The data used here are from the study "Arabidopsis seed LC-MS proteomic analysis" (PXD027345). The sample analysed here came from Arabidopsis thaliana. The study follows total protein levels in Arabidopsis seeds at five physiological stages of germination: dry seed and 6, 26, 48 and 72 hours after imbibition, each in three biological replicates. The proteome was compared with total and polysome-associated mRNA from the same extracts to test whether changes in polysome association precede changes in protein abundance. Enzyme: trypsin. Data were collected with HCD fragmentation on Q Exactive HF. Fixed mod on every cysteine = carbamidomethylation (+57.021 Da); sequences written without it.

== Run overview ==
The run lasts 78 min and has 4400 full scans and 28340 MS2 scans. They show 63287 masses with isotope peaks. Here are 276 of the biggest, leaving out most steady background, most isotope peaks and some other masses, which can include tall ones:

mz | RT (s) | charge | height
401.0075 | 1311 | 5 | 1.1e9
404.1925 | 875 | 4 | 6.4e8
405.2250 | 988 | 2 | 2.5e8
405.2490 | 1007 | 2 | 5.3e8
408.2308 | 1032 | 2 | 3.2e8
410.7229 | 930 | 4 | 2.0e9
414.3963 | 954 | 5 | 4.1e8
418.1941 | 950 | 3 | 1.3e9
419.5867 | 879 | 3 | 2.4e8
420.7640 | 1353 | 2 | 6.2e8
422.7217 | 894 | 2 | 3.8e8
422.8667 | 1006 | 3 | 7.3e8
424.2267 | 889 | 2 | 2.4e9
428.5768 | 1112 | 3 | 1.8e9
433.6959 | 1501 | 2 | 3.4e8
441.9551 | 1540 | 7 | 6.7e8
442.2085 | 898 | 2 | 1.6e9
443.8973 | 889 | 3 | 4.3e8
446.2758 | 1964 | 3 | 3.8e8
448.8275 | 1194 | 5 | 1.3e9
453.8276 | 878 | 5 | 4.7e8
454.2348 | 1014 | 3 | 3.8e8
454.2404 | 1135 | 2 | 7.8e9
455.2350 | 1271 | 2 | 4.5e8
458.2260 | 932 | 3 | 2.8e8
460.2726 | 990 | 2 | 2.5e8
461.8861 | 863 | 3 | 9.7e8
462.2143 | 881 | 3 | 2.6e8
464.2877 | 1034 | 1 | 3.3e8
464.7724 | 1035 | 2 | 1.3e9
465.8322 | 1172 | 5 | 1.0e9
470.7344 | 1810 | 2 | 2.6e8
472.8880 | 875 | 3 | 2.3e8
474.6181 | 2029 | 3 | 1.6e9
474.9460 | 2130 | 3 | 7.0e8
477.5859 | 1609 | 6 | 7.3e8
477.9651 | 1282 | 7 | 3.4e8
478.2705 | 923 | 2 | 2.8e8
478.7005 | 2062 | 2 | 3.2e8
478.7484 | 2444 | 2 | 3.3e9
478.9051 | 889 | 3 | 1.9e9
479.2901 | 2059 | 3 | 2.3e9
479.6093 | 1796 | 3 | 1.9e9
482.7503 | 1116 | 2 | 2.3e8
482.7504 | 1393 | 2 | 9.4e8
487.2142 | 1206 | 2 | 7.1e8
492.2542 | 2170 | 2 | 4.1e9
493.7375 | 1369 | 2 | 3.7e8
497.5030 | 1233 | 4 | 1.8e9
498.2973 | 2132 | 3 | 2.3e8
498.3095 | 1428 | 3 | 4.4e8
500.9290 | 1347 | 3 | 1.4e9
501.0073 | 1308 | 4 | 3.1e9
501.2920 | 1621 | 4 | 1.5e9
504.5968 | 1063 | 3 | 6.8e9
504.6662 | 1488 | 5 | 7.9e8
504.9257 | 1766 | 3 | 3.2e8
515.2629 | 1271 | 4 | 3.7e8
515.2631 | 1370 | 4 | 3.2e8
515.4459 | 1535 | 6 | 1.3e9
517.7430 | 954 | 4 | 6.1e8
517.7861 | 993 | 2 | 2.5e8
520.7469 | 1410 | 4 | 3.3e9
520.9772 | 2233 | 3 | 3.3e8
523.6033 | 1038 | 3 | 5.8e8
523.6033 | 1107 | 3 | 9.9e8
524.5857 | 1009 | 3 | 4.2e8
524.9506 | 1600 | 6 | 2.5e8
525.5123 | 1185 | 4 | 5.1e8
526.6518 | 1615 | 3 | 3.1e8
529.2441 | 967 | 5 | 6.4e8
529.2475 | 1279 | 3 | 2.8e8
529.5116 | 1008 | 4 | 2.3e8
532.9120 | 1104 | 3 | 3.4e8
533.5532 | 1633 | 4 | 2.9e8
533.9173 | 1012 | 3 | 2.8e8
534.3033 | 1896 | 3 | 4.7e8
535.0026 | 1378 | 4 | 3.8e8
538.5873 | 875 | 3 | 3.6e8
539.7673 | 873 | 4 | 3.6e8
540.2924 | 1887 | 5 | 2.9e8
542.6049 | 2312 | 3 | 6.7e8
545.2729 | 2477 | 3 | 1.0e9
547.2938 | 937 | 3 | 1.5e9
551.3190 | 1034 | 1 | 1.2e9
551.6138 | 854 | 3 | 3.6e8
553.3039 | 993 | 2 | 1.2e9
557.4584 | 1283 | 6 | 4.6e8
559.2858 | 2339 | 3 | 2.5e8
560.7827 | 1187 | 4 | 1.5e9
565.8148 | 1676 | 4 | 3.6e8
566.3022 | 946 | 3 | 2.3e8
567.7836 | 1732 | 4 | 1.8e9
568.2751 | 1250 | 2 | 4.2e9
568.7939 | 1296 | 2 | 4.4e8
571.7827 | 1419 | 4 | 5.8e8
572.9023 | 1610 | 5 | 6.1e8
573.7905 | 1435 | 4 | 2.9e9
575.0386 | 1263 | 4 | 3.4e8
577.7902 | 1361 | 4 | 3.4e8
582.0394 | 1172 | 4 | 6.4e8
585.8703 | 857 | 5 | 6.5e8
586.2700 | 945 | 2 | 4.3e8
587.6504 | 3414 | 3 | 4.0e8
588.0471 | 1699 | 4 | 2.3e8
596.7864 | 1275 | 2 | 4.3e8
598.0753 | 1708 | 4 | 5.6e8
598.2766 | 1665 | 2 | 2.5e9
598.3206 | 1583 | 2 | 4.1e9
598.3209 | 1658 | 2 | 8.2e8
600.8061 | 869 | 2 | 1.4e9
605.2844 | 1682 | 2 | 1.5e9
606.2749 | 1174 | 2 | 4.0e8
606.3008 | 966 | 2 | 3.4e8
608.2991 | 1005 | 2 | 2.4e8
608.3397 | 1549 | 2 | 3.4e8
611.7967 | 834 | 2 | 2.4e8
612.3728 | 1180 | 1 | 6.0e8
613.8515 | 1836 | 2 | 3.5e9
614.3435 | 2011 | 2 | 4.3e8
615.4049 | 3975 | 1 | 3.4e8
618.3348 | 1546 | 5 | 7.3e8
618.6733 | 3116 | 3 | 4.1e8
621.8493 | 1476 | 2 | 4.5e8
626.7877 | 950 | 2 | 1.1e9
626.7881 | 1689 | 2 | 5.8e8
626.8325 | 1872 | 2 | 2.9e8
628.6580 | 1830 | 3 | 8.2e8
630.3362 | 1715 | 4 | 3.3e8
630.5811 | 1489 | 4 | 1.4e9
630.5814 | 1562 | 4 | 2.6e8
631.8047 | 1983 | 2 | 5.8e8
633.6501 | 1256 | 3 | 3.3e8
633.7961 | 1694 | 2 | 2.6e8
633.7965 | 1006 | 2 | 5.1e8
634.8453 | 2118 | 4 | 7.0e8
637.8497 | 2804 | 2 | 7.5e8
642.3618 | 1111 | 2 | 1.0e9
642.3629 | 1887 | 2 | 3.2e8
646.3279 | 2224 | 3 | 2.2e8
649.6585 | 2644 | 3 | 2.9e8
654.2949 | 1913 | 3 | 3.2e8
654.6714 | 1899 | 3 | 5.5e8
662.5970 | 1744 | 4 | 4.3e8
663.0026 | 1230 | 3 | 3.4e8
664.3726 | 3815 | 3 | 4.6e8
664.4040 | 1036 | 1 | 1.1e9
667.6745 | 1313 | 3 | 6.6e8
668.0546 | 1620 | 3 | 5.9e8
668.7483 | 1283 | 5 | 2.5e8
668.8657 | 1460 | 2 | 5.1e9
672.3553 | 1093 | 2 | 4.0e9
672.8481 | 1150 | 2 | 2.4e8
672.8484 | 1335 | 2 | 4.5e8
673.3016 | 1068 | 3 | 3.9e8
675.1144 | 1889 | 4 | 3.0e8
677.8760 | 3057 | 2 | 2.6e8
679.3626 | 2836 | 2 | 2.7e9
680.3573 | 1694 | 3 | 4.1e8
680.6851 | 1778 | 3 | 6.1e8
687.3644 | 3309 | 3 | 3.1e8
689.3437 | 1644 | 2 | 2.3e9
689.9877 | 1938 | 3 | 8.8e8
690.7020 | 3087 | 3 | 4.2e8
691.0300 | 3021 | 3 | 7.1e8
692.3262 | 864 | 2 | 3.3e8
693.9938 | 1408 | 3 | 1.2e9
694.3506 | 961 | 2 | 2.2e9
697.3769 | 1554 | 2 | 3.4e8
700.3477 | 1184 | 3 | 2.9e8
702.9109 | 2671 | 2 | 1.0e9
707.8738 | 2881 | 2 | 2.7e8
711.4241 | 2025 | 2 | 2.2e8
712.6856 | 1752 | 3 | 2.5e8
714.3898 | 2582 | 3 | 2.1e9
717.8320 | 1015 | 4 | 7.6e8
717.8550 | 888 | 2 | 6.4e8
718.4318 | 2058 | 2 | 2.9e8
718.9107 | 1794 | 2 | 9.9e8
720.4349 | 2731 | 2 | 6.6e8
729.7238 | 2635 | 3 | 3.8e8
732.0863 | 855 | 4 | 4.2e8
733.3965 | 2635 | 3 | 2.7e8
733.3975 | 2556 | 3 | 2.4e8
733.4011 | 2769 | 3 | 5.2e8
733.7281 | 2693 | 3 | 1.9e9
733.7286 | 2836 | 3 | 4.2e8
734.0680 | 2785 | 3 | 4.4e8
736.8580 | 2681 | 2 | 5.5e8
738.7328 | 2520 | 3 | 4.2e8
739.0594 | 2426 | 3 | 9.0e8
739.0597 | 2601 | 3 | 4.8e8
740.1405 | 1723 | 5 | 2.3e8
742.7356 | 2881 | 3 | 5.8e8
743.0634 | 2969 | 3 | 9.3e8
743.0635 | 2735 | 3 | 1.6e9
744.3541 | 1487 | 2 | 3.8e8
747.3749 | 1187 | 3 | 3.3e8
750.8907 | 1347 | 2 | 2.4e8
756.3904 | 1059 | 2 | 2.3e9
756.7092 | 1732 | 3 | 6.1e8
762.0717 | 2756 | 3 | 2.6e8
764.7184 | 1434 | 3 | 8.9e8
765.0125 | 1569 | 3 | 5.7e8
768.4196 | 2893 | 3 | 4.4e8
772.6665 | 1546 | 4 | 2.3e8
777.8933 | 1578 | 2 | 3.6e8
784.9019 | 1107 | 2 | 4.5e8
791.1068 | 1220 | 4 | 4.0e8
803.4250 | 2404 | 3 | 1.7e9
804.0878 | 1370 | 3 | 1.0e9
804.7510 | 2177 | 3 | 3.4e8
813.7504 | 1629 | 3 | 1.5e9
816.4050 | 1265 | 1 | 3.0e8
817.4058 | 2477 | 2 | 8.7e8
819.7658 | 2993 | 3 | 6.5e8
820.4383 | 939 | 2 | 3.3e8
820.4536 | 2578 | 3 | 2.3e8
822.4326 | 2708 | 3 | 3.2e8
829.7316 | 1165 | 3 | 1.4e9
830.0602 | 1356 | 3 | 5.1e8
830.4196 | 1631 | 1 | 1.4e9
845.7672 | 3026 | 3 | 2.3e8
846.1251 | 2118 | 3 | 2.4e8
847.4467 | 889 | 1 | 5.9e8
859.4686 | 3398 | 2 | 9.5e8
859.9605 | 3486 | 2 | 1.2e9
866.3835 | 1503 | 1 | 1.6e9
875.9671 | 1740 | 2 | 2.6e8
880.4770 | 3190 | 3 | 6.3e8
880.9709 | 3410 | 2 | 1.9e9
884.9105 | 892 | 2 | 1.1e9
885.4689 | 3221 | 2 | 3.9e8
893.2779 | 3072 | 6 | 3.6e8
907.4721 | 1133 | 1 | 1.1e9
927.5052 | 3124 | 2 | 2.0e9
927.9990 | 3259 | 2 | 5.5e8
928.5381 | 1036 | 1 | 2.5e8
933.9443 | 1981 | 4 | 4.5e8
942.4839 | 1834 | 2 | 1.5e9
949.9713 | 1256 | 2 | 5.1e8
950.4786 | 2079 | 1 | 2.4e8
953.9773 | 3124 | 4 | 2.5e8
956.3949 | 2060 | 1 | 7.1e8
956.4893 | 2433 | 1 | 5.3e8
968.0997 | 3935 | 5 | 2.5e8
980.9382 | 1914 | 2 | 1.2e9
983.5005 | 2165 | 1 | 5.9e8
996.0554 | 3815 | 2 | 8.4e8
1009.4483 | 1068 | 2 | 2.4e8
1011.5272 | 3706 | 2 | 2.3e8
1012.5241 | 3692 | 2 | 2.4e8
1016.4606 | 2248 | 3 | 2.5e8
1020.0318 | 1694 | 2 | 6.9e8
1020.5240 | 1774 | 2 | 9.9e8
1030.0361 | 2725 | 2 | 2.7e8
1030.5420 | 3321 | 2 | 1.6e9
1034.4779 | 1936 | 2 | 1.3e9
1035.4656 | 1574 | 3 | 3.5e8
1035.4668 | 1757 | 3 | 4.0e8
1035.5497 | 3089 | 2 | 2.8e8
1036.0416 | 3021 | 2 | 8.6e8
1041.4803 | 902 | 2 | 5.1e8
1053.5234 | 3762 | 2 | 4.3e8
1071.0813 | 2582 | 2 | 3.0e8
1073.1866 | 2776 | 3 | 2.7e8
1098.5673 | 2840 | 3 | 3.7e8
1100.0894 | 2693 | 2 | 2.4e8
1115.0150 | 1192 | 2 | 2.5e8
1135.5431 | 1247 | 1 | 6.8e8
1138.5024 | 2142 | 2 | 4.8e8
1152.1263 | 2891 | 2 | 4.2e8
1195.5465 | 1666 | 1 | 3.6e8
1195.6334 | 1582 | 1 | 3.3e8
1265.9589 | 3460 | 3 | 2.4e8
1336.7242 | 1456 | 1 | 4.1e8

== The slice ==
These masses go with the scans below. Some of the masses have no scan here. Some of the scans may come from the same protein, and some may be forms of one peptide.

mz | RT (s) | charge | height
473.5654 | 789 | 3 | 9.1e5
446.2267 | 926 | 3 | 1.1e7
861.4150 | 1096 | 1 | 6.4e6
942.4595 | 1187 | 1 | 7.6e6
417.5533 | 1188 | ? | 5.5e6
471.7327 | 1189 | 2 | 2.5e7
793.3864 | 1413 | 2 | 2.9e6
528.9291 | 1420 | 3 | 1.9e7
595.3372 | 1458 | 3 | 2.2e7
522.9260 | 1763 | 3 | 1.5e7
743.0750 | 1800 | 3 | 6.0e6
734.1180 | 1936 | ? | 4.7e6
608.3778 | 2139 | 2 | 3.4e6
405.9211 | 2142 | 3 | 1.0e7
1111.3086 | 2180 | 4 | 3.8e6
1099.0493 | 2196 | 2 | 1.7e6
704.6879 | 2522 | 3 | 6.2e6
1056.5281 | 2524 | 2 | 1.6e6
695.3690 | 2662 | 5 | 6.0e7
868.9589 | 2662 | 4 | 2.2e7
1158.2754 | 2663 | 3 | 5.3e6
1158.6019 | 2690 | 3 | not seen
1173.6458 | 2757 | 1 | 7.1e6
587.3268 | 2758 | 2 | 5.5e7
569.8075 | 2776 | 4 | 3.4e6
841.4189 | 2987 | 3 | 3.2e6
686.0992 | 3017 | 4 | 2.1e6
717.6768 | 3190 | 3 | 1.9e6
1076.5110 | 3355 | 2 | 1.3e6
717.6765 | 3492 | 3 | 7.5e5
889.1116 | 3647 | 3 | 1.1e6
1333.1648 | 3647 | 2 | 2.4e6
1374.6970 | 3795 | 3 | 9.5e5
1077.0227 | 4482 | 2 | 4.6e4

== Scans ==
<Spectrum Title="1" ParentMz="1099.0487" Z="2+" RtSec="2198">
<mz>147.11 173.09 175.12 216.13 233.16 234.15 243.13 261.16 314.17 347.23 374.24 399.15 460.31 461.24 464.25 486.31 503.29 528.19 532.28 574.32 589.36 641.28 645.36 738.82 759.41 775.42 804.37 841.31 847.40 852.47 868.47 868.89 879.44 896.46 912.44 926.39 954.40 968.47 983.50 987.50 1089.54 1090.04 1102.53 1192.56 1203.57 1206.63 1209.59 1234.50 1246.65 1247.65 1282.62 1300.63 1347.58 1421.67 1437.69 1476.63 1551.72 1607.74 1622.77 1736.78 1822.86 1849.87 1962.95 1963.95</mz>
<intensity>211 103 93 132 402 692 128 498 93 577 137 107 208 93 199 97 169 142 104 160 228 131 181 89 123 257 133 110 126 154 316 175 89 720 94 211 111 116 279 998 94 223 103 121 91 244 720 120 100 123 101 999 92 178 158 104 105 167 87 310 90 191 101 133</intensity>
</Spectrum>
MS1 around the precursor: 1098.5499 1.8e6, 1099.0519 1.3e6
Sequence: FIIEAANHPTDPDADEILSK with an M+1 precursor - very high
Annotation:
- 1300.63: y12
- 987.50: y9
- 896.46: b8
- 1209.59: b11
- 234.15: y2
- 347.23: y3
- 261.16: b2
- 233.16: a2
- 868.47: a8
- 1736.78: b16
- 775.42: y7
- 589.36: y5
- 1090.04: precursor-17(2+)
- 147.11: y1
- 460.31: y4
- 1849.87: b17
- 645.36: b6
- 1421.67: b13
- 868.89: b16(2+)
- 503.29: b4
- 1607.74: b15
- 574.32: b5
- 1437.69: y13
- 528.19: int(PDADE)
- 374.24: b3
- 804.37: b15(2+)
- 1963.95: b18+i
- 216.13: y2-18
- 641.28: int(PDADEI)
- 243.13: int(IE)
- 847.40: y16(2+)
- 759.41: b7
- 1192.56: b11-17
- 968.47: y18(2+)
- 399.15: int(DPDA)
- 1551.72: y14
- 1102.53: y10
- 1962.95: b18
- 1282.62: y12-18
- 1089.54: precursor-18(2+)
- 314.17: int(IEA)
- 1203.57: y11
- 1822.86: y17
- 879.44: b8-17
- 1622.77: y15

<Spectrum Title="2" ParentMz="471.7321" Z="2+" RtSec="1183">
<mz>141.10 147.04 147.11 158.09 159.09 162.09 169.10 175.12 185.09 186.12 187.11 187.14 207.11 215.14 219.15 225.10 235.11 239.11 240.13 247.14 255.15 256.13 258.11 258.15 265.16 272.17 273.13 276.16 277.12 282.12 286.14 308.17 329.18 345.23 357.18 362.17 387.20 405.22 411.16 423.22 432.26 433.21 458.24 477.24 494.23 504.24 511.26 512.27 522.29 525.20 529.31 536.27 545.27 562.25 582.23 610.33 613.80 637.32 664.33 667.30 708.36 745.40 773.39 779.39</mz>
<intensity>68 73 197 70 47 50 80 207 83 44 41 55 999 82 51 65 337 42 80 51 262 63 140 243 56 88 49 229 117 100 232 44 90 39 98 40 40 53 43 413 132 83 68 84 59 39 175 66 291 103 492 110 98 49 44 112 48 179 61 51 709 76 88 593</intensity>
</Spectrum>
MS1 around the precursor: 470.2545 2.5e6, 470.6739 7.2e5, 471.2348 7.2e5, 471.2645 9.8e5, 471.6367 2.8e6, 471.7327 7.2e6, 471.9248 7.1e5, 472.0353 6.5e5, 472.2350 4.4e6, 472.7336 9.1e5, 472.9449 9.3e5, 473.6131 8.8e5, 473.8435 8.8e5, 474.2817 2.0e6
Sequence: YAADVFEK - very high
Annotation:
- 207.11: a2
- 708.36: y6
- 779.39: y7
- 423.22: y3
- 235.11: b2
- 522.29: y4
- 258.15: y2-18
- 286.14: int(ADV)
- 276.16: y2
- 147.11: y1
- 637.32: y5
- 258.11: int(AAD)
- 277.12: int(FE)
- 357.18: int(AADV)
- 433.21: int(ADVF)
- 405.22: y3-18
- 219.15: int(VF-28)
- 247.14: int(VF)
- 362.17: int(DVF)

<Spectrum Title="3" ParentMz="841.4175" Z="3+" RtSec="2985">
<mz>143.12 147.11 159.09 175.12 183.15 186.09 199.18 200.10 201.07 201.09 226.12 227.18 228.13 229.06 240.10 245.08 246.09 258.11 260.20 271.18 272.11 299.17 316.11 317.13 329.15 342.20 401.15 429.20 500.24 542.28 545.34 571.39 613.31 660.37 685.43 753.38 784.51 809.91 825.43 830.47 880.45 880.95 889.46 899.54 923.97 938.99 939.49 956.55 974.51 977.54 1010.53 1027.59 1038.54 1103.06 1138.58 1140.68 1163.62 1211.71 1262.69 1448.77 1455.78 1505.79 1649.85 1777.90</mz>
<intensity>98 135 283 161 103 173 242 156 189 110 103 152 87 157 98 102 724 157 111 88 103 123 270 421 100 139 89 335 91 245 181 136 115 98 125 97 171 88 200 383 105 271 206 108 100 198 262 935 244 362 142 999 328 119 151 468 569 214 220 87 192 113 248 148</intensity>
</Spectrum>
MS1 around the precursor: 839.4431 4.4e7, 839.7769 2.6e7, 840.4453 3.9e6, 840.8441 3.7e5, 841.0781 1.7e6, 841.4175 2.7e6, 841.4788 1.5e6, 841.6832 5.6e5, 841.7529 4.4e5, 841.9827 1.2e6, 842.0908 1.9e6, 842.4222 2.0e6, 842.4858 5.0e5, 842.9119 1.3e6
Sequence: MNAEGAAVQGSGWVWFGLDRELK with an M+1 precursor - very high
Annotation:
- 246.09: b2
- 1163.62: y9
- 317.13: b3
- 830.47: y7
- 977.54: y8
- 1038.54: y19(2+)
- 159.09: W immonium
- 880.95: y15-17(2+)
- 939.49: y16(2+)+i
- 1649.85: y14
- 974.51: y17(2+)
- 1262.69: y10
- 889.46: y15(2+)
- 825.43: y14(2+)
- 938.99: y16(2+)
- 545.34: y4
- 186.09: int(NA)
- 229.06: b2-17
- 258.11: int(AEG)
- 200.10: int(GAA)
- 1138.58: y21(2+)
- 1777.90: y15
- 147.11: y1
- 299.17: int(AVQ)
- 1103.06: y20(2+)
- 1505.79: y12
- 260.20: y2
- 201.09: int(AE)
- 880.45: y15-18(2+)
- 329.15: int(AEGA)
- 660.37: y5
- 240.10: int(AEG-18)
- 228.13: int(VQ)
- 1448.77: y11

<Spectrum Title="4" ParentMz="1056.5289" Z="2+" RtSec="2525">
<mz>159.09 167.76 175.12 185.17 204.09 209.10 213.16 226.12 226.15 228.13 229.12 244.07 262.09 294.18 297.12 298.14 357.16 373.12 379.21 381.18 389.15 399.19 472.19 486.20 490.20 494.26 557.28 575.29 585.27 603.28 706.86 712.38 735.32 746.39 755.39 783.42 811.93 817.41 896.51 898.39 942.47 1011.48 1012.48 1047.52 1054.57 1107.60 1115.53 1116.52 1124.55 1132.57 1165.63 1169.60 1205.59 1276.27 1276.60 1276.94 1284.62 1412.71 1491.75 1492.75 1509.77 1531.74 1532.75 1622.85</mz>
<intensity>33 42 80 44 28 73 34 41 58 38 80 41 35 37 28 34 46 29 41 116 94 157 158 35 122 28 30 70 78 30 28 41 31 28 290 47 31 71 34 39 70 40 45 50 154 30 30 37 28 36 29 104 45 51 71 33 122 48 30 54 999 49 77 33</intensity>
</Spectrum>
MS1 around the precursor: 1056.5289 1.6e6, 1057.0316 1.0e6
Sequence: VECTIPKDDGTLASFVGFR - very high
Annotation:
- 1509.77: y14
- 755.39: y14(2+)
- 472.19: b4-18
- 1054.57: y10
- 490.20: b4
- 1284.62: y12
- 1169.60: y11
- 389.15: b3
- 229.12: b2
- 175.12: y1
- 585.27: b5-18
- 942.47: y17(2+)
- 575.29: a5
- 226.15: int(PK)
- 1492.75: y14-17
- 1047.52: precursor-18(2+)
- 1412.71: y13
- 783.42: y7
- 712.38: y6
- 379.21: y3
- 244.07: int(CT-18)
- 262.09: int(CT)
- 1622.85: y15
- 811.93: y15(2+)
- 603.28: b5
- 1491.75: y14-18
- 746.39: y14-18(2+)
- 706.86: y13(2+)

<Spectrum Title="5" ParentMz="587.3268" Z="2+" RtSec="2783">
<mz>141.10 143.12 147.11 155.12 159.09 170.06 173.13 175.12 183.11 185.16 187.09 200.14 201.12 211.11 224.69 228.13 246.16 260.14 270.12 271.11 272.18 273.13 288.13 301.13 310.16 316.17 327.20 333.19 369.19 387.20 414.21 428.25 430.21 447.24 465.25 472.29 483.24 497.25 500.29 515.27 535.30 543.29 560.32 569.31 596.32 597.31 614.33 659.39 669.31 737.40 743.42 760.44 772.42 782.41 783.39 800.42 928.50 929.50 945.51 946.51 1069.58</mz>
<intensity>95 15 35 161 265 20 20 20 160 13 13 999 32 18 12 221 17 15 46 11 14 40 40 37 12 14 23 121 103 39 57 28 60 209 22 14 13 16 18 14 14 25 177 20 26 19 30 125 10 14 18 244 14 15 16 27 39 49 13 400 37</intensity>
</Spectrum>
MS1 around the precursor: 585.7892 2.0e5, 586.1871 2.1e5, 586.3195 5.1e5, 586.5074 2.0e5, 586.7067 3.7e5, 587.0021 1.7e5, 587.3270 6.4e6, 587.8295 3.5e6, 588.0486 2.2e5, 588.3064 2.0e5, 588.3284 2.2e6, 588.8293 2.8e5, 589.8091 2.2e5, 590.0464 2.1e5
Sequence: NIWTVINWK - very high
Annotation:
- 200.14: a2
- 946.51: y7
- 159.09: W immonium
- 760.44: y6
- 228.13: b2
- 447.24: y3
- 560.32: y4
- 183.11: int(TV-18)
- 659.39: y5
- 333.19: y2
- 369.19: int(WTV-18)
- 430.21: y3-17
- 414.21: b3
- 929.50: y7-17
- 270.12: int(WT-18)
- 288.13: int(WT)
- 273.13: int(NW-28)
- 928.50: y7-18
- 387.20: int(WTV)
- 301.13: int(NW)
- 147.11: y1
- 201.12: int(TV)
- 614.33: b5
- 428.25: int(TVIN)
- 596.32: b5-18
- 543.29: y4-17
- 327.20: int(VIN)
- 465.25: y7-17(2+)
- 173.13: int(TV-28)
- 211.11: b2-17
- 500.29: int(IWTV)
- 497.25: b4-18
- 260.14: int(WT-28)
- 316.17: y2-17
- 515.27: b4

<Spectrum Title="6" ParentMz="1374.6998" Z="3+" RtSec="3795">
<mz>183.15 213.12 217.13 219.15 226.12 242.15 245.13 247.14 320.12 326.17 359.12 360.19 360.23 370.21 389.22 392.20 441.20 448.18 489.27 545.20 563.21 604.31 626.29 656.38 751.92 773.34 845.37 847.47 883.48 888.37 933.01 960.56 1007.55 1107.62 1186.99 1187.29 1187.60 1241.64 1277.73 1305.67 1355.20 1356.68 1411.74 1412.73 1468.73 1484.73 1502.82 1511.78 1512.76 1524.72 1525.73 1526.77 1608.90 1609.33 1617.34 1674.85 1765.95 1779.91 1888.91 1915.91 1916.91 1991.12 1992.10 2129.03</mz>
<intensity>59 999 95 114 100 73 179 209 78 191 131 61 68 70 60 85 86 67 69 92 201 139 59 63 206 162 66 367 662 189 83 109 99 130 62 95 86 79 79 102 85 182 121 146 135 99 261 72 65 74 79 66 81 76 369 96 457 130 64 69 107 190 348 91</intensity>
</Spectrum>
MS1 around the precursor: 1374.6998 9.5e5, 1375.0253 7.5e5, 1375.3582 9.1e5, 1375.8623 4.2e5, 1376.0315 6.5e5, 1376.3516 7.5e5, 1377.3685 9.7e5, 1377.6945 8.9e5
Sequence: GFDGADPIDPNSILVEDCDILVPAALGGVINRENANEIK with an M+1 precursor - high
Annotation:
- 883.48: y17(2+)
- 1765.95: y17
- 1617.34: y30(2+)
- 563.21: b6
- 326.17: int(DPI)
- 888.37: b9
- 773.34: b8
- 359.12: int(DGAD)
- 1779.91: y33(2+)
- 1411.74: y26(2+)
- 1305.67: y24(2+)
- 1674.85: y31(2+)
- 545.20: b6-18
- 441.20: int(DPID)
- 1355.20: y25(2+)
- 933.01: y18(2+)
- 320.12: b3
- 242.15: int(ALG)
- 1511.78: y28(2+)
- 448.18: b5

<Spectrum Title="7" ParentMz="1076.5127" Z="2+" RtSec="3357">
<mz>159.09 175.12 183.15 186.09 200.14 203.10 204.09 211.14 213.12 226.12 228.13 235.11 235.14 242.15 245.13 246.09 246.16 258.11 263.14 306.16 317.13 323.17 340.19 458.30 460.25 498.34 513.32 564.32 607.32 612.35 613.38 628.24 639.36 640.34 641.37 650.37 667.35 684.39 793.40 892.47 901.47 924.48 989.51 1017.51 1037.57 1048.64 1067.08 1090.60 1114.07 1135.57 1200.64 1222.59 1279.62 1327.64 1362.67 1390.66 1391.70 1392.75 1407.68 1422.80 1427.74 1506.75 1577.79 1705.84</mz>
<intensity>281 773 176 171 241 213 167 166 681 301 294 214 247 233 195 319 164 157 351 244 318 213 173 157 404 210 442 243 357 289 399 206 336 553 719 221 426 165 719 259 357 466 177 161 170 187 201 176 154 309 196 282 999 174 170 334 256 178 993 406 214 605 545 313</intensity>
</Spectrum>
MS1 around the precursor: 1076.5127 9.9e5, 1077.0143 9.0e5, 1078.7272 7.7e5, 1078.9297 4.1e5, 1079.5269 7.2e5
Sequence: MNAEGAAVQGSGWVWFGLDR with an M+1 precursor - very high
Annotation:
- 1279.62: y11
- 1407.68: y12
- 175.12: y1
- 793.40: y6
- 1506.75: y13
- 1577.79: y14
- 460.25: y4
- 607.32: y5
- 1390.66: y12-17
- 246.09: b2
- 317.13: b3
- 1705.84: y16
- 1135.57: y9
- 1222.59: y10
- 159.09: W immonium
- 892.47: y7
- 242.15: int(AAV)
- 628.24: b7-17
- 258.11: int(AEG)

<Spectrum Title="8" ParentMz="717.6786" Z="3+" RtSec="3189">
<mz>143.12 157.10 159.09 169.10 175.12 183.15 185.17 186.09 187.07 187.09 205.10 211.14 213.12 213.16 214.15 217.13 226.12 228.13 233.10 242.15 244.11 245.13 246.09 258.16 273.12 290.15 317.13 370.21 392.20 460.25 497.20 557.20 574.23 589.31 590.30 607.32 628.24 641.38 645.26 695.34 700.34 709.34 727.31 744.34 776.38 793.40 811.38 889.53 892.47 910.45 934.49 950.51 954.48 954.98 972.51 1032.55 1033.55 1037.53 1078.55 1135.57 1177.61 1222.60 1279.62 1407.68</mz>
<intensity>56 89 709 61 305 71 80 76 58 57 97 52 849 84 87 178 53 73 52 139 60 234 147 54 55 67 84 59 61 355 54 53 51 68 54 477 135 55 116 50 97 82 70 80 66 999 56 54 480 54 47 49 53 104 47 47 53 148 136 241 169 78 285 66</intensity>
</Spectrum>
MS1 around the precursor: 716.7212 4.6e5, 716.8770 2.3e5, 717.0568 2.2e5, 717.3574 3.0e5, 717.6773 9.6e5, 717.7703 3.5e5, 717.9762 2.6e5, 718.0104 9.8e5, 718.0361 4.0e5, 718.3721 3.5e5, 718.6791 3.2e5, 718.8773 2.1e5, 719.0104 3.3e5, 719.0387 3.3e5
Sequence: MNAEGAAVQGSGWVWFGLDR - very high
Annotation:
- 793.40: y6
- 159.09: W immonium
- 892.47: y7
- 607.32: y5
- 460.25: y4
- 175.12: y1
- 1279.62: y11
- 1135.57: y9
- 246.09: b2
- 242.15: int(AAV)
- 1078.55: y8
- 628.24: b7-17
- 645.26: b7
- 317.13: b3
- 744.34: b8
- 1222.60: y10
- 186.09: int(NA)
- 228.13: int(VQ)
- 727.31: b8-17
- 589.31: y5-18
- 290.15: y2
- 776.38: y6-17
- 1407.68: y12
- 370.21: int(AAVQ)
- 187.07: int(EG)
- 273.12: y2-17
- 557.20: b6-17
- 574.23: b6
- 695.34: y12-18(2+)

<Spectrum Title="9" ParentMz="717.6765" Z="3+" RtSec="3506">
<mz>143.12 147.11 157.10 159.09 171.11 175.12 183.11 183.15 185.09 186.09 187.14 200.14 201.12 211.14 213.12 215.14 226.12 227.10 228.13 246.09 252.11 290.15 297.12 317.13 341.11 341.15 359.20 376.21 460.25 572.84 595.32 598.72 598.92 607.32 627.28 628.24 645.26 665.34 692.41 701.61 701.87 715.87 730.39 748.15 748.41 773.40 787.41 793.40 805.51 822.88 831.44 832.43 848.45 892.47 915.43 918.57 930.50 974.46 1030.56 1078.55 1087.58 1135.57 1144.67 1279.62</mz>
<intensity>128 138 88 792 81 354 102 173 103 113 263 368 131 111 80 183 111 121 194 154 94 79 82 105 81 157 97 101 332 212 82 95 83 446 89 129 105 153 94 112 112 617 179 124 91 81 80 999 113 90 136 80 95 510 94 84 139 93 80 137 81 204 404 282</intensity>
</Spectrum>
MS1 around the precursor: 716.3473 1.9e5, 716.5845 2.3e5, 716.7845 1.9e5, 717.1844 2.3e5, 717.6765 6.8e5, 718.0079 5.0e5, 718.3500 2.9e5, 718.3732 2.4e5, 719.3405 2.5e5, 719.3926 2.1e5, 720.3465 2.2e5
The same precursor as scan 8, but 5 min later. The peaks in common include that scan's y2, y4, y5, y6, y7, y8, y9 and y11.
Sequence: MNAEGAAVQGSGWVWFGLDR - very high
Annotation:
- 793.40: y6
- 159.09: W immonium
- 892.47: y7
- 607.32: y5
- 200.14: int(VQ-28)
- 175.12: y1
- 460.25: y4
- 1279.62: y11
- 1135.57: y9
- 228.13: int(VQ)
- 246.09: b2
- 1078.55: y8
- 628.24: b7-17
- 143.12: int(AV-28)
- 186.09: int(NA)
- 317.13: b3
- 171.11: int(AV)
- 290.15: y2

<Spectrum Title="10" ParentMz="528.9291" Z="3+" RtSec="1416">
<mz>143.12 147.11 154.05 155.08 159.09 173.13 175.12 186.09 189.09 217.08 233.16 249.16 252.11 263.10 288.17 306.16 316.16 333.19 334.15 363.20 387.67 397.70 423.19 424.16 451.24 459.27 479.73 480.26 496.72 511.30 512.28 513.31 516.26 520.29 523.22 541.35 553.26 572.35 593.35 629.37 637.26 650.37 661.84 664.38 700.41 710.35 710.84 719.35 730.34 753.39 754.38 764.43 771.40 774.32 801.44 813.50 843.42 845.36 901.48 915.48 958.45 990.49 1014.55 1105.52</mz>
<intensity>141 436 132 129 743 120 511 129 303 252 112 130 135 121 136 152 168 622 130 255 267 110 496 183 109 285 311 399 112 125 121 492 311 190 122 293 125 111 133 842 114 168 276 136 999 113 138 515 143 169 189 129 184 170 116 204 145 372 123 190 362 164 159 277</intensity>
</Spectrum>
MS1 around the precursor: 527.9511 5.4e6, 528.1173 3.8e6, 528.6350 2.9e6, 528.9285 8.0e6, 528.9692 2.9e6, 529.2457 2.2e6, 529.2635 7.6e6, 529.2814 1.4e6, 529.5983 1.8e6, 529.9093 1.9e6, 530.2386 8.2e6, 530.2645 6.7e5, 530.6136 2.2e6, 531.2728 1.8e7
Sequence: FN[Deamidated]GGGHVNHAIFWK - very high
Annotation:
- 159.09: W immonium
- 333.19: y2
- 719.35: y13(2+)
- 147.11: y1
- 480.26: y3
- 1105.52: b11
- 661.84: y12(2+)
- 915.48: y7
- 316.16: y2-17
- 1014.55: y8
- 664.38: y5
- 252.11: int(GGH)
- 593.35: y4
- 553.26: b11(2+)
- 263.10: b2
- 801.44: y6
- 496.72: b10(2+)

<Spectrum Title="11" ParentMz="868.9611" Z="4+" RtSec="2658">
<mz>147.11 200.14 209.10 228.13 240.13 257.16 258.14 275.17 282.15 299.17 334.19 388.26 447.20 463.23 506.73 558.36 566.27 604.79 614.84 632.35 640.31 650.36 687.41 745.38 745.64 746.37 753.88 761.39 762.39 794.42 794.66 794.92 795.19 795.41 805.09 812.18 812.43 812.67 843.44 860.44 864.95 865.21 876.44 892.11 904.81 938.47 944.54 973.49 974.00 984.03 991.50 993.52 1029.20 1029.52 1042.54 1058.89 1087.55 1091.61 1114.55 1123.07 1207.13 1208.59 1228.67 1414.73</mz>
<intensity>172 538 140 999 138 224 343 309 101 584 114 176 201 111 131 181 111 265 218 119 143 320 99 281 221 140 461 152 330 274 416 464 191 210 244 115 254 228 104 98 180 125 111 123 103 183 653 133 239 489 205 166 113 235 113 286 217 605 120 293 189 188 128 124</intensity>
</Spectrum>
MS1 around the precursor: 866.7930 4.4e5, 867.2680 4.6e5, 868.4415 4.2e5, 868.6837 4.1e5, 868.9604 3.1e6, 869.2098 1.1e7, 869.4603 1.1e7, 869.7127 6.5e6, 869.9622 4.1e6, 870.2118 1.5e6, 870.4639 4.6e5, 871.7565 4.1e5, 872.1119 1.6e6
Sequence: NLAPVHEGGGKPPHDPLASAIDAHFGSLEGLIQK - very high
Annotation:
- 228.13: b2
- 944.54: y9
- 1091.61: y10
- 299.17: b3
- 200.14: a2
- 984.03: y19(2+)
- 753.88: b15(2+)
- 258.14: y2-17
- 650.36: y12(2+)
- 275.17: y2
- 1123.07: b23(2+)
- 1058.89: y31(3+)
- 794.42: y31(4+)
- 805.09: y23(3+)
- 974.00: b20(2+)+i
- 1029.52: b31(3+)+i
- 257.16: y2-18
- 614.84: y11(2+)
- 1087.55: b22(2+)
- 991.50: b30(3+)
- 447.20: int(PPHD)
- 1207.13: y23(2+)
- 558.36: y5
- 388.26: y3
- 147.11: y1
- 993.52: y29(3+)
- 761.39: b7
- 209.10: int(AH)
- 973.49: b20(2+)
- 1228.67: y11
- 1414.73: y13
- 1114.55: b23-17(2+)
- 632.35: b6
- 334.19: int(PVH)
- 1029.20: b31(3+)
- 1042.54: b11-18
- 463.23: int(PVHE)
- 843.44: y16(2+)
- 904.81: y27(3+)
- 282.15: b3-17
- 687.41: y6

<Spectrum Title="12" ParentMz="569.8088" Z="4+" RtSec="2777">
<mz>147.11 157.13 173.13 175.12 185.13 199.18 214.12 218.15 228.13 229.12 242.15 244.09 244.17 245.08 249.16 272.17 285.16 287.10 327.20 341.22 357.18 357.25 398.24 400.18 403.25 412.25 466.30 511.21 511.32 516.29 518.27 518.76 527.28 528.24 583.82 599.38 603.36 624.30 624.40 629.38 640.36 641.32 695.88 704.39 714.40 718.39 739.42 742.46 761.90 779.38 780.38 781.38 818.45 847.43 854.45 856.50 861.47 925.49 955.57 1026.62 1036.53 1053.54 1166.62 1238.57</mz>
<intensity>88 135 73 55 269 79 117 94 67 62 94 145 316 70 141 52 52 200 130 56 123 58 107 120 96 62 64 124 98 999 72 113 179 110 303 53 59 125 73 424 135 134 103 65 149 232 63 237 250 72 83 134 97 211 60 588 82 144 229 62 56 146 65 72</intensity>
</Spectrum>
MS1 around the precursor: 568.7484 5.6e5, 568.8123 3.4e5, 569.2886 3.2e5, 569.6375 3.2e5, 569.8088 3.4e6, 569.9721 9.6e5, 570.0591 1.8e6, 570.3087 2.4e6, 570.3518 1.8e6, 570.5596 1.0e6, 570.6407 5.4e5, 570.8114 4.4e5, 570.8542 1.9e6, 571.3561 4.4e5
Sequence: DGNLQIIDQLIQADDRIHAK - very high
Annotation:
- 583.82: y10(2+)
- 761.90: y13(2+)
- 287.10: b3
- 527.28: y9(2+)
- 1053.54: y9
- 925.49: y8
- 640.36: y11(2+)
- 641.32: b6
- 624.30: b6-17
- 511.21: b5-17
- 357.18: int(IDQ)
- 400.18: b4
- 518.76: y9-17(2+)
- 528.24: b5
- 695.88: y12-17(2+)
- 818.45: y14(2+)
- 218.15: y2
- 147.11: y1
- 624.40: y5
- 518.27: y9-18(2+)
- 1166.62: y10
- 704.39: y12(2+)
- 739.42: y6
- 854.45: y7
- 1036.53: y9-17
- 285.16: int(GNL)

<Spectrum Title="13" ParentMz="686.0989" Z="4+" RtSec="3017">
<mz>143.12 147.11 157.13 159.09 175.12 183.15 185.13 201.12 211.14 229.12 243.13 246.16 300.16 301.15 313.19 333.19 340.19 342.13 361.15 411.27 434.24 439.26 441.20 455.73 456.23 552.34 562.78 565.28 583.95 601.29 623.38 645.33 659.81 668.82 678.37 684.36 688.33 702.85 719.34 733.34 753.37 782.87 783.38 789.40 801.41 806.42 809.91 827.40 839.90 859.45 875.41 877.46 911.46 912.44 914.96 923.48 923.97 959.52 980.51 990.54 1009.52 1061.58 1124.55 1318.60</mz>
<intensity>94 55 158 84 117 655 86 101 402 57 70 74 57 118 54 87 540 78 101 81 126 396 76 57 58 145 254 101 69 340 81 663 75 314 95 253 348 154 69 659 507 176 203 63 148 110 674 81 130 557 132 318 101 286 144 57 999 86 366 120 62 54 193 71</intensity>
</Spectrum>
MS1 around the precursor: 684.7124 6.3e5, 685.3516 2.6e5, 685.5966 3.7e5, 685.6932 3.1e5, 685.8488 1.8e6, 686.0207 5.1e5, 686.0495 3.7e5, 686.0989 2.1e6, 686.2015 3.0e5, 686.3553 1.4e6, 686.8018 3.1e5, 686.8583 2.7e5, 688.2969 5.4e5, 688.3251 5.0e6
Sequence: GGIRYHPEVDPDEVNALAQLMTWK with an M+2 precursor - very high
Annotation:
- 733.34: b13(2+)
- 859.45: y7-18
- 877.46: y7
- 668.82: b12(2+)
- 562.78: b10(2+)
- 684.36: b6
- 783.38: b14(2+)+i
- 1124.55: b10
- 782.87: b14(2+)
- 875.41: b16(2+)
- 839.90: b15(2+)
- 434.24: y3
- 990.54: y8
- 806.42: y6
- 565.28: y4
- 678.37: y5
- 333.19: y2
- 159.09: W immonium
- 342.13: int(PDE)
- 441.20: int(PEVD)
- 583.95: b16(3+)
- 789.40: y6-17
- 1009.52: b9
- 456.23: b8(2+)+i
- 455.73: b8(2+)
- 147.11: y1
- 313.19: int(LAQ)
- 1061.58: y9

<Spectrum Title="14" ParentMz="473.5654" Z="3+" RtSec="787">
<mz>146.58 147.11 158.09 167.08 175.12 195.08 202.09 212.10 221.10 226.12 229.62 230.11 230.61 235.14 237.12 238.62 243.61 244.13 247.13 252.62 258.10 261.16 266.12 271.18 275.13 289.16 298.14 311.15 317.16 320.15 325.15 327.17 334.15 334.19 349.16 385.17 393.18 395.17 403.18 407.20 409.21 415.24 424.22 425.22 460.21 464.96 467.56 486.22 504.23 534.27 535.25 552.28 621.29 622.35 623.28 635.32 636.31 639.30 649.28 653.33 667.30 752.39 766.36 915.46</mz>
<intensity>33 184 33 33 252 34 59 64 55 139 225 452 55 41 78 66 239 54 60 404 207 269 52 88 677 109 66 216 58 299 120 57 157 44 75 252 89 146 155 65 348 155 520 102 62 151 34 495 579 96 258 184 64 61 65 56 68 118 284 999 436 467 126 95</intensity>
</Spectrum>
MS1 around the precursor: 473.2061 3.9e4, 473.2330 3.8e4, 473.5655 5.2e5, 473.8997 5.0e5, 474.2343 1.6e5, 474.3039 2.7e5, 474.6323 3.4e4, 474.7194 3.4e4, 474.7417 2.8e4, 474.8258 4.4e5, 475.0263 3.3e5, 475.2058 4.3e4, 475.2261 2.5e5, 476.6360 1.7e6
Sequence: HHQTYVTQYNK - very high
Annotation:
- 653.33: y5
- 275.13: b2
- 504.23: b4
- 424.22: y3
- 486.22: b4-18
- 752.39: y6
- 230.11: int(QT)
- 667.30: b5
- 252.62: b4(2+)
- 649.28: b5-18
- 261.16: y2
- 535.25: y4-17
- 385.17: b3-18
- 243.61: b4-18(2+)
- 147.11: y1
- 552.28: y4
- 334.15: b5(2+)
- 403.18: b3
- 766.36: b6
- 325.15: b5-18(2+)
- 639.30: a5
- 534.27: y4-18
- 915.46: y7
- 393.18: int(QTY)
- 407.20: y3-17
- 212.10: int(QT-18)
- 247.13: a2
- 202.09: b3(2+)
- 327.17: y5(2+)
- 635.32: y5-18
- 244.13: y2-17
- 266.12: int(HQ)
- 467.56: precursor-18(3+)

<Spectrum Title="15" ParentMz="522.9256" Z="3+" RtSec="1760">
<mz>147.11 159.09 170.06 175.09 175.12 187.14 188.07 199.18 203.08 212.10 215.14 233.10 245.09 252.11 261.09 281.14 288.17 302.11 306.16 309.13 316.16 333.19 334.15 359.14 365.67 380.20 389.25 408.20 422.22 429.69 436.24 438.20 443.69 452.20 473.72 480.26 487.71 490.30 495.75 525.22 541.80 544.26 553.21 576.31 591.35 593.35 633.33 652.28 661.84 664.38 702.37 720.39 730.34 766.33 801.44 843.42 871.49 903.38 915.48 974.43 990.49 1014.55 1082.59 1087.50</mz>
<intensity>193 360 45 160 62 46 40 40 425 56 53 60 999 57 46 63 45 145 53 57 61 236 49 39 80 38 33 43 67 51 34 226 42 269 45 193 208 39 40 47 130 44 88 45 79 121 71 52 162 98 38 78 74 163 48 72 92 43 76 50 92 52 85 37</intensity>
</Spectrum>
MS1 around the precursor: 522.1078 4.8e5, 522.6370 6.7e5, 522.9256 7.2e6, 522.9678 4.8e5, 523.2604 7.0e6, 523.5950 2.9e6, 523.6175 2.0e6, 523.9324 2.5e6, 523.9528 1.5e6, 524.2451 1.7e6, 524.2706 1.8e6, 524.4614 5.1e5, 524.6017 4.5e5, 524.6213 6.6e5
Compared with scan 10, this peptide measures about 18.01 Da lighter. Shared peaks include that scan's y2, y3, y4, y5, y6, y7, y8 and y12(2+). Shifted by that mass, divided by the ion's charge: scan 10's b2 to 245.09, b10(2+) to 487.71, b11 to 1087.50, b11(2+) to 544.26.
Sequence: FN[Ammonia-loss]GGGHVNHAIFWK - moderate
Annotation:
- 245.09: b2
- 159.09: W immonium
- 452.20: b9(2+)
- 333.19: y2
- 487.71: b10(2+)
- 147.11: y1
- 480.26: y3
- 766.33: b8
- 661.84: y12(2+)
- 302.11: b3
- 593.35: y4
- 664.38: y5
- 553.21: b6
- 915.48: y7
- 633.33: y11(2+)
- 422.22: int(VNHA)
- 316.16: y2-17
- 309.13: int(GGGH)
- 252.11: int(NH)
- 306.16: int(FW-28)
- 1014.55: y8
- 652.28: b7
- 974.43: b10
- 334.15: int(FW)
- 801.44: y6
- 525.22: a6
- 576.31: y9(2+)
- 544.26: b11(2+)
- 903.38: b9
- 408.20: int(GHVN)
- 443.69: b9-17(2+)
- 359.14: b4
- 1087.50: b11

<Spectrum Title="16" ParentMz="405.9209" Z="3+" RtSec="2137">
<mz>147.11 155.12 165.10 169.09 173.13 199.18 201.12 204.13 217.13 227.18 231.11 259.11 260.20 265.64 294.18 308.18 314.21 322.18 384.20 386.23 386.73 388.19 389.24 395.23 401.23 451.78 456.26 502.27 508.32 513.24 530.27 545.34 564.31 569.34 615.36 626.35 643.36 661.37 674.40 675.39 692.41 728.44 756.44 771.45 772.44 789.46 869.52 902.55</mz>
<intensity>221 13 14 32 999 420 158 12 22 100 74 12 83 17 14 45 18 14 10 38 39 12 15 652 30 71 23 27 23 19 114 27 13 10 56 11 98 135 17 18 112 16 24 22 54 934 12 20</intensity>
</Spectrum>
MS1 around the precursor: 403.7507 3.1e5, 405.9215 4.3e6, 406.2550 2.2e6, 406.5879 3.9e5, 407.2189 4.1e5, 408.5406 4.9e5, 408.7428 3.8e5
Sequence: SLLIPFREIK - very high
Annotation:
- 173.13: a2
- 789.46: y6
- 395.23: y6(2+)
- 199.18: int(LL-28)
- 147.11: y1
- 201.12: b2
- 530.27: int(PFRE)
- 692.41: y5
- 227.18: int(LL)
- 643.36: int(PFREI)
- 260.20: y2
- 451.78: y7(2+)
- 772.44: y6-17
- 386.73: y6-17(2+)
- 386.23: y6-18(2+)
- 401.23: int(PFR)
- 545.34: y4
- 508.32: y8(2+)
- 771.45: y6-18
- 902.55: y7
- 675.39: y5-17
- 314.21: b3
- 674.40: y5-18
- 389.24: y3

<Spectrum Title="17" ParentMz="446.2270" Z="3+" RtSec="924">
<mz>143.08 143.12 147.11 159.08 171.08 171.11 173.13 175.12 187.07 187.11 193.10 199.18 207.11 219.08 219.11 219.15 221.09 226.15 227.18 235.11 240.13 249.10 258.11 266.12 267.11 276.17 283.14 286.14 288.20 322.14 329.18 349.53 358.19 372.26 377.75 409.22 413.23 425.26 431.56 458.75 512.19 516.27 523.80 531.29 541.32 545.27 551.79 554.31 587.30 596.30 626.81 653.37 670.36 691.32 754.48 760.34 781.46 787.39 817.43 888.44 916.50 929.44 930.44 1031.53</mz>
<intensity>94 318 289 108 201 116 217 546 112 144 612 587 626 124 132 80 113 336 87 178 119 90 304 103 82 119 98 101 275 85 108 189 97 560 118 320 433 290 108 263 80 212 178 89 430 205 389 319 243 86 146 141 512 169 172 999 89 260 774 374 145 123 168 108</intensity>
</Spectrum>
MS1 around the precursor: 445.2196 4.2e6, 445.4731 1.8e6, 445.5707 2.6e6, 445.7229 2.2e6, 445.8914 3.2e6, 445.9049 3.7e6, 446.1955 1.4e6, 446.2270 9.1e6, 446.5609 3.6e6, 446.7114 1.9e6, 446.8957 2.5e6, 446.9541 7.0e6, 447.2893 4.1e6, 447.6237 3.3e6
Compared with scan 2, the neutral mass is about 394.21 Da heavier. The peaks in common include scan 2's b2. Moved by the same mass: scan 2's y1 to 541.32 (y4 here), y2 to 670.36 (y5 here), y3 to 817.43 (y6 here), y4 to 916.50 (y7 here), y5 to 1031.53 (y8 here).
Sequence: YAADVFEKHTR - very high
Annotation:
- 817.43: y6
- 175.12: y1
- 670.36: y5
- 413.23: y3
- 541.32: y4
- 551.79: y9(2+)
- 409.22: y6(2+)
- 258.11: int(AAD)
- 458.75: y7(2+)
- 587.30: y10(2+)
- 516.27: y8(2+)
- 235.11: b2
- 916.50: y7
- 276.17: y2
- 1031.53: y8
- 286.14: int(ADV)

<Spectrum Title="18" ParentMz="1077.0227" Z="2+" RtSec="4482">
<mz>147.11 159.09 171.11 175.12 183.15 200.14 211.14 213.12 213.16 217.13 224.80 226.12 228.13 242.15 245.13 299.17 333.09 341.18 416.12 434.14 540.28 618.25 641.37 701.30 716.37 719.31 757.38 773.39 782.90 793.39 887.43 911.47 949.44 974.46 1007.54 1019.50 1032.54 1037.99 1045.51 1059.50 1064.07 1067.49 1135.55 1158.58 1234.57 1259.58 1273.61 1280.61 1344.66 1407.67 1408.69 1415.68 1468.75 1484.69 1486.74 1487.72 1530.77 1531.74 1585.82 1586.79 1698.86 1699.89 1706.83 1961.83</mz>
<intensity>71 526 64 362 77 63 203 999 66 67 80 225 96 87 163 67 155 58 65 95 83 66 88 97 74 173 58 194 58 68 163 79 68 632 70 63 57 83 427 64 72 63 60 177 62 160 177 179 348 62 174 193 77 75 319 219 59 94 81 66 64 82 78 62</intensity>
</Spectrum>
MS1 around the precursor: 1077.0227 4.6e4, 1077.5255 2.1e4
Sequence: MNAEGAAVQGSGWVWFGLDR with an M+2 precursor - very low
Annotation:
- 159.09: W immonium
- 175.12: y1
- 793.39: y6
- 1067.49: precursor-17(2+)
- 1407.67: y12
- 1135.55: y9

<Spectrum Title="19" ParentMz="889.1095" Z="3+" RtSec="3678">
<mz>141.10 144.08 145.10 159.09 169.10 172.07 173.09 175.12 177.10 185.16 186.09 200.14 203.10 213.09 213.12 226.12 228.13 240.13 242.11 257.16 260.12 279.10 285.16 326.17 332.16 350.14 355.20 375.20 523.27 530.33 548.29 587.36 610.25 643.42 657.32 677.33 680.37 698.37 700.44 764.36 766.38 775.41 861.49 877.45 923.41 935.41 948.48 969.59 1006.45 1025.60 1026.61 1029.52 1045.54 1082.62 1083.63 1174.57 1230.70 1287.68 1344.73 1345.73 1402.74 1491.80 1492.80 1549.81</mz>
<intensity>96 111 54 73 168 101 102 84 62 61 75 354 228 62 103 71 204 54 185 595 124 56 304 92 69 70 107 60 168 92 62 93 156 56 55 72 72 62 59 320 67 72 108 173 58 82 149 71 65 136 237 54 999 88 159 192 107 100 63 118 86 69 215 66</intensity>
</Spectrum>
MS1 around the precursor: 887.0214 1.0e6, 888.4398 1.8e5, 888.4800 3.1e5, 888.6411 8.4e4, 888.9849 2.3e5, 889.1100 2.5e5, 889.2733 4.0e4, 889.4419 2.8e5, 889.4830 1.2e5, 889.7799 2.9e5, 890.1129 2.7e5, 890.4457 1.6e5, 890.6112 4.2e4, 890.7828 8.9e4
Sequence: TASLPDLPYAYDALEPAISEEIMR - very high
Annotation:
- 1045.54: y9
- 764.36: y6
- 1174.57: y10
- 242.11: b3-18
- 877.45: y7
- 523.27: y9(2+)
- 610.25: int(PYAYD)
- 948.48: y8
- 260.12: b3
- 355.20: b4-18
- 173.09: b2
- 326.17: int(LPD)
- 175.12: y1
- 677.33: y5
- 680.37: b7-18
- 350.14: int(AYD)
- 332.16: int(PYA)
- 548.29: y4
- 698.37: b7
- 657.32: int(PDLPYA)
- 145.10: a2
- 1029.52: b10

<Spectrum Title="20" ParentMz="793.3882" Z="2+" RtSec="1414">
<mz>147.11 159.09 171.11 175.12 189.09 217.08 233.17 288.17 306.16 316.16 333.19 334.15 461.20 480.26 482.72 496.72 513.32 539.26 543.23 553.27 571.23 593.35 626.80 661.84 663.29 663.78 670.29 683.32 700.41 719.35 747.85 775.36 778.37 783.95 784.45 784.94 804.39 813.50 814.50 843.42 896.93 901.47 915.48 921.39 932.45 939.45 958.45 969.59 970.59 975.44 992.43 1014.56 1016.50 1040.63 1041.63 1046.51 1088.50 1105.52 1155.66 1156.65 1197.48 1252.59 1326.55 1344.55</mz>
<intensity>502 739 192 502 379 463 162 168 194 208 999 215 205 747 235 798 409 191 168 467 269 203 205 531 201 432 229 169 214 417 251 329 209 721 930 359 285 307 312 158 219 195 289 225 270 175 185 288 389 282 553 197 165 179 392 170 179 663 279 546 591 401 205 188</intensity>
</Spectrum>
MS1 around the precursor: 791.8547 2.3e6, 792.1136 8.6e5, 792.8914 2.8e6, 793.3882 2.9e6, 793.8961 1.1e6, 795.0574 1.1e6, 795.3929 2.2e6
Sequence: FN[Deamidated]GGGHVNHAIFWK with an M+1 precursor - low
Annotation:
- 333.19: y2
- 496.72: b10(2+)
- 480.26: y3
- 159.09: W immonium
- 1105.52: b11
- 992.43: b10
- 661.84: y12(2+)
- 147.11: y1
- 553.27: b11(2+)
- 719.35: y13(2+)
- 1252.59: b12
- 915.48: y7
- 571.23: b6
- 670.29: b7
- 921.39: b9
- 334.15: int(FW)
- 316.16: y2-17
- 461.20: b9(2+)
- 626.80: b12(2+)
- 593.35: y4
- 1014.56: y8
- 306.16: int(FW-28)
- 1088.50: b11-17
- 543.23: a6

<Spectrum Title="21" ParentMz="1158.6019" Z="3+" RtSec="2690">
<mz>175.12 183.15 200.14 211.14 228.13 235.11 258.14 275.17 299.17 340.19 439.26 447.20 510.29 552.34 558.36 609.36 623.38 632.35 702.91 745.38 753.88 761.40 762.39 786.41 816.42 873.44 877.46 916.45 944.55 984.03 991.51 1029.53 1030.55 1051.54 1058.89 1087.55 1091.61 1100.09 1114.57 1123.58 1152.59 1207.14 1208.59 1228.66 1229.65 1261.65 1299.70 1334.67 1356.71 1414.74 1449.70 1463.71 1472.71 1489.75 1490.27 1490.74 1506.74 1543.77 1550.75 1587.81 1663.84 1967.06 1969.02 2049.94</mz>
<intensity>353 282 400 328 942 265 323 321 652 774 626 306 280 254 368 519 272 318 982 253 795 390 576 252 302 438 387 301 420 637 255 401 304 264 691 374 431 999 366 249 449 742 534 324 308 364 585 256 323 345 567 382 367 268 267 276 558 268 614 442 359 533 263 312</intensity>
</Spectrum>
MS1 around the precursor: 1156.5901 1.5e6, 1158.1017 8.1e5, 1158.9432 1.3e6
Sequence: NLAPVHEGGGKPPHDPLASAIDAHFGSLEGLIQK with an M+1 precursor - high
Annotation:
- 228.13: b2
- 753.88: b15(2+)
- 1207.14: y23(2+)
- 1058.89: y31(3+)
- 299.17: b3
- 984.03: y19(2+)
- 1299.70: y12
- 1449.70: b29-17(2+)
- 1506.74: b15
- 1967.06: y19
- 1152.59: precursor-17(3+)
- 1587.81: y31(2+)
- 1091.61: y10
- 944.55: y9
- 200.14: a2
- 761.40: b7
- 1087.55: b22(2+)
- 558.36: y5
- 1114.57: b23-17(2+)
- 1663.84: b33(2+)
- 1414.74: y13
- 211.14: int(PL)
- 1228.66: y11
- 258.14: y2-17
- 1356.71: y27(2+)
- 275.17: y2
- 632.35: b6
- 447.20: int(PPHD)
- 183.15: int(PL-28)
- 1489.75: y29(2+)

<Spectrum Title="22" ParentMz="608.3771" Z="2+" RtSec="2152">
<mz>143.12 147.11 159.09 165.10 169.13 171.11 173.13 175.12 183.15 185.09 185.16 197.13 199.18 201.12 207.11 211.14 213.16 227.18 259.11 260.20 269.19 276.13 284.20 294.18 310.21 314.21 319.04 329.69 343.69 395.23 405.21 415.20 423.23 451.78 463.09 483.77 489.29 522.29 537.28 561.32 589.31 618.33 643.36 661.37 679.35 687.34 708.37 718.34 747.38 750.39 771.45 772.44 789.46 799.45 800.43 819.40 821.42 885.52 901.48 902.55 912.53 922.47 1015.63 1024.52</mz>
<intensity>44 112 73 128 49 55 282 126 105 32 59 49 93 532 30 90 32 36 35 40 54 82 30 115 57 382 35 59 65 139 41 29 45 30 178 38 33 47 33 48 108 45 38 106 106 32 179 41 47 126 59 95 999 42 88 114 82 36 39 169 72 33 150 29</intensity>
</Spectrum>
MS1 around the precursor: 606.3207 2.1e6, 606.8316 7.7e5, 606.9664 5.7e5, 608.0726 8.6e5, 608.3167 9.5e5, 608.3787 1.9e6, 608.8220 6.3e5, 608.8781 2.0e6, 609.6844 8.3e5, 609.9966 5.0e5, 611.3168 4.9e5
Same neutral mass as scan 16, at another charge and at about the same time. The peaks in common include scan 16's b2, b3, y1, y2, y6, y6(2+), y7 and y7(2+).
Sequence: SLLIPFREIK - high
Annotation:
- 789.46: y6
- 201.12: b2
- 314.21: b3
- 173.13: a2
- 902.55: y7
- 1015.63: y8
- 395.23: y6(2+)
- 147.11: y1
- 183.15: int(IP-28)
- 199.18: int(LL-28)
- 211.14: int(IP)
- 771.45: y6-18
- 260.20: y2
- 643.36: int(PFREI)
- 227.18: int(LL)
- 885.52: y7-17
- 451.78: y7(2+)

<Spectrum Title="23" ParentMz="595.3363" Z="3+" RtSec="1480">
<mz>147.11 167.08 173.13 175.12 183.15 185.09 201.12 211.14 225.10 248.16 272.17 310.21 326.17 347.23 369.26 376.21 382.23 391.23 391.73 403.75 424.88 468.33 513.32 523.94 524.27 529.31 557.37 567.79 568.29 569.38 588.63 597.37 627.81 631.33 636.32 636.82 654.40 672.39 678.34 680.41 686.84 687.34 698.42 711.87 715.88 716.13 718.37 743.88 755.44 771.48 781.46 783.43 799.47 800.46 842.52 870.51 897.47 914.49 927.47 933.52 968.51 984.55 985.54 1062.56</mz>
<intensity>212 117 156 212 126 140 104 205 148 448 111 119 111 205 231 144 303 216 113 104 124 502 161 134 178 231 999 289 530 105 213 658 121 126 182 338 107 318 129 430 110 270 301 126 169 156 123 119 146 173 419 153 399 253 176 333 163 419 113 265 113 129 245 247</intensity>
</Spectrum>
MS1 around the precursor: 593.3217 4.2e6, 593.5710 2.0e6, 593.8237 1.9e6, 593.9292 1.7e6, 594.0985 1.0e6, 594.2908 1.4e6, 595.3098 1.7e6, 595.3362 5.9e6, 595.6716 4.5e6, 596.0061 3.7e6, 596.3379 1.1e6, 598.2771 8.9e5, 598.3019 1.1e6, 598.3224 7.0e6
Sequence: RLVVETTANQDPLVTK - very high
Annotation:
- 557.37: y5
- 597.37: b5
- 468.33: b4
- 248.16: y2
- 680.41: b6-18
- 914.49: y8
- 781.46: b7-18
- 799.47: b7
- 870.51: b8
- 672.39: y6
- 698.42: b6
- 800.46: y7
- 985.54: y9
- 369.26: b3
- 391.23: b7-18(2+)
- 147.11: y1
- 347.23: y3
- 211.14: int(PL)
- 771.48: a7
- 897.47: y8-17
- 173.13: int(VT-28)
- 783.43: y7-17
- 984.55: b9
- 183.15: int(PL-28)
- 310.21: int(PLV)
- 391.73: b7-17(2+)
- 968.51: y9-17
- 326.17: int(DPL)
- 569.38: a5
- 201.12: int(VT)

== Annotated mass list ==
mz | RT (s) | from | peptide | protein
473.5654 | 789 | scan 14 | HHQTYVTQYNK | MSD2
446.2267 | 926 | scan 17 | YAADVFEKHTR | MSD2
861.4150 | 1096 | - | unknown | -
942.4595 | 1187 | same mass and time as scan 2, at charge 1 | YAADVFEK | MSD2
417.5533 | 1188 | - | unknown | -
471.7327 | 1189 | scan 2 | YAADVFEK | MSD2
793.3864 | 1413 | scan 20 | FN[Deamidated]GGGHVNHAIFWK with an M+1 precursor (uncertain) | MSD2, if the peptide is right
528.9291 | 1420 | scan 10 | FN[Deamidated]GGGHVNHAIFWK | MSD2
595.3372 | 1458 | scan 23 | RLVVETTANQDPLVTK | MSD2
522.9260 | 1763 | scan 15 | FN[Ammonia-loss]GGGHVNHAIFWK (uncertain) | MSD2, if the peptide is right
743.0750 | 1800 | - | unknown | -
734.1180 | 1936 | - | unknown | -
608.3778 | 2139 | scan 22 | SLLIPFREIK | GDH1 (or a close relative)
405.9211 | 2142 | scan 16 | SLLIPFREIK | GDH1 (or a close relative)
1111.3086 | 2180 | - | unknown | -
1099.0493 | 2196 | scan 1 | FIIEAANHPTDPDADEILSK with an M+1 precursor | GDH1
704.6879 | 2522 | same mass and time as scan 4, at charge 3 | VECTIPKDDGTLASFVGFR | GDH1 (or a close relative)
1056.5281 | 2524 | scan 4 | VECTIPKDDGTLASFVGFR | GDH1 (or a close relative)
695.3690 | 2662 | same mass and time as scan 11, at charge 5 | NLAPVHEGGGKPPHDPLASAIDAHFGSLEGLIQK | MSD2
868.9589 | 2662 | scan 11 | NLAPVHEGGGKPPHDPLASAIDAHFGSLEGLIQK | MSD2
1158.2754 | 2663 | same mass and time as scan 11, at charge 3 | NLAPVHEGGGKPPHDPLASAIDAHFGSLEGLIQK | MSD2
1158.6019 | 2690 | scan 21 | NLAPVHEGGGKPPHDPLASAIDAHFGSLEGLIQK with an M+1 precursor | MSD2
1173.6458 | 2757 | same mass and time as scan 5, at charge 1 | NIWTVINWK | MSD2
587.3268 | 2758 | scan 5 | NIWTVINWK | MSD2
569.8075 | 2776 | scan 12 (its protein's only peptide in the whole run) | DGNLQIIDQLIQADDRIHAK | hypothetical protein (A0A7G2EQ97) (rests on one peptide)
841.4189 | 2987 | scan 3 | MNAEGAAVQGSGWVWFGLDRELK with an M+1 precursor | MSD2
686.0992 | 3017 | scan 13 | GGIRYHPEVDPDEVNALAQLMTWK with an M+2 precursor | GDH1 (or a close relative)
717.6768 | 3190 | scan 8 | MNAEGAAVQGSGWVWFGLDR | MSD2
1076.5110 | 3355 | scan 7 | MNAEGAAVQGSGWVWFGLDR with an M+1 precursor | MSD2
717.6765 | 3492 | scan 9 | MNAEGAAVQGSGWVWFGLDR | MSD2
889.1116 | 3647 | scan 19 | TASLPDLPYAYDALEPAISEEIMR | MSD2
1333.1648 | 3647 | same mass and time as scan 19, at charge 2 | TASLPDLPYAYDALEPAISEEIMR | MSD2
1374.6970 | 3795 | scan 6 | GFDGADPIDPNSILVEDCDILVPAALGGVINRENANEIK with an M+1 precursor | GDH1
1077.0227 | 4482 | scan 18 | MNAEGAAVQGSGWVWFGLDR with an M+2 precursor (only a guess) | MSD2, if the peptide is right

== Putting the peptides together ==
- Scans 1, 4, 6, 13, 16 and 22: 5 peptides of Glutamate dehydrogenase 1 (GDH1, Q43314). These scans cover residues 27-55, 67-90, 265-303 and 306-325 of its 411 residues. 3 of the peptides could also come from a close relative.
- Scans 2, 3, 5, 7, 8, 9, 10, 11, 14, 17, 19, 21 and 23: 10 peptides of Superoxide dismutase [Mn] 2, mitochondrial (MSD2, Q9LYK8). These scans cover residues 35-58, 64-74, 100-186 and 217-236 of its 241 residues. Scans 15, 18 and 20 may belong here too.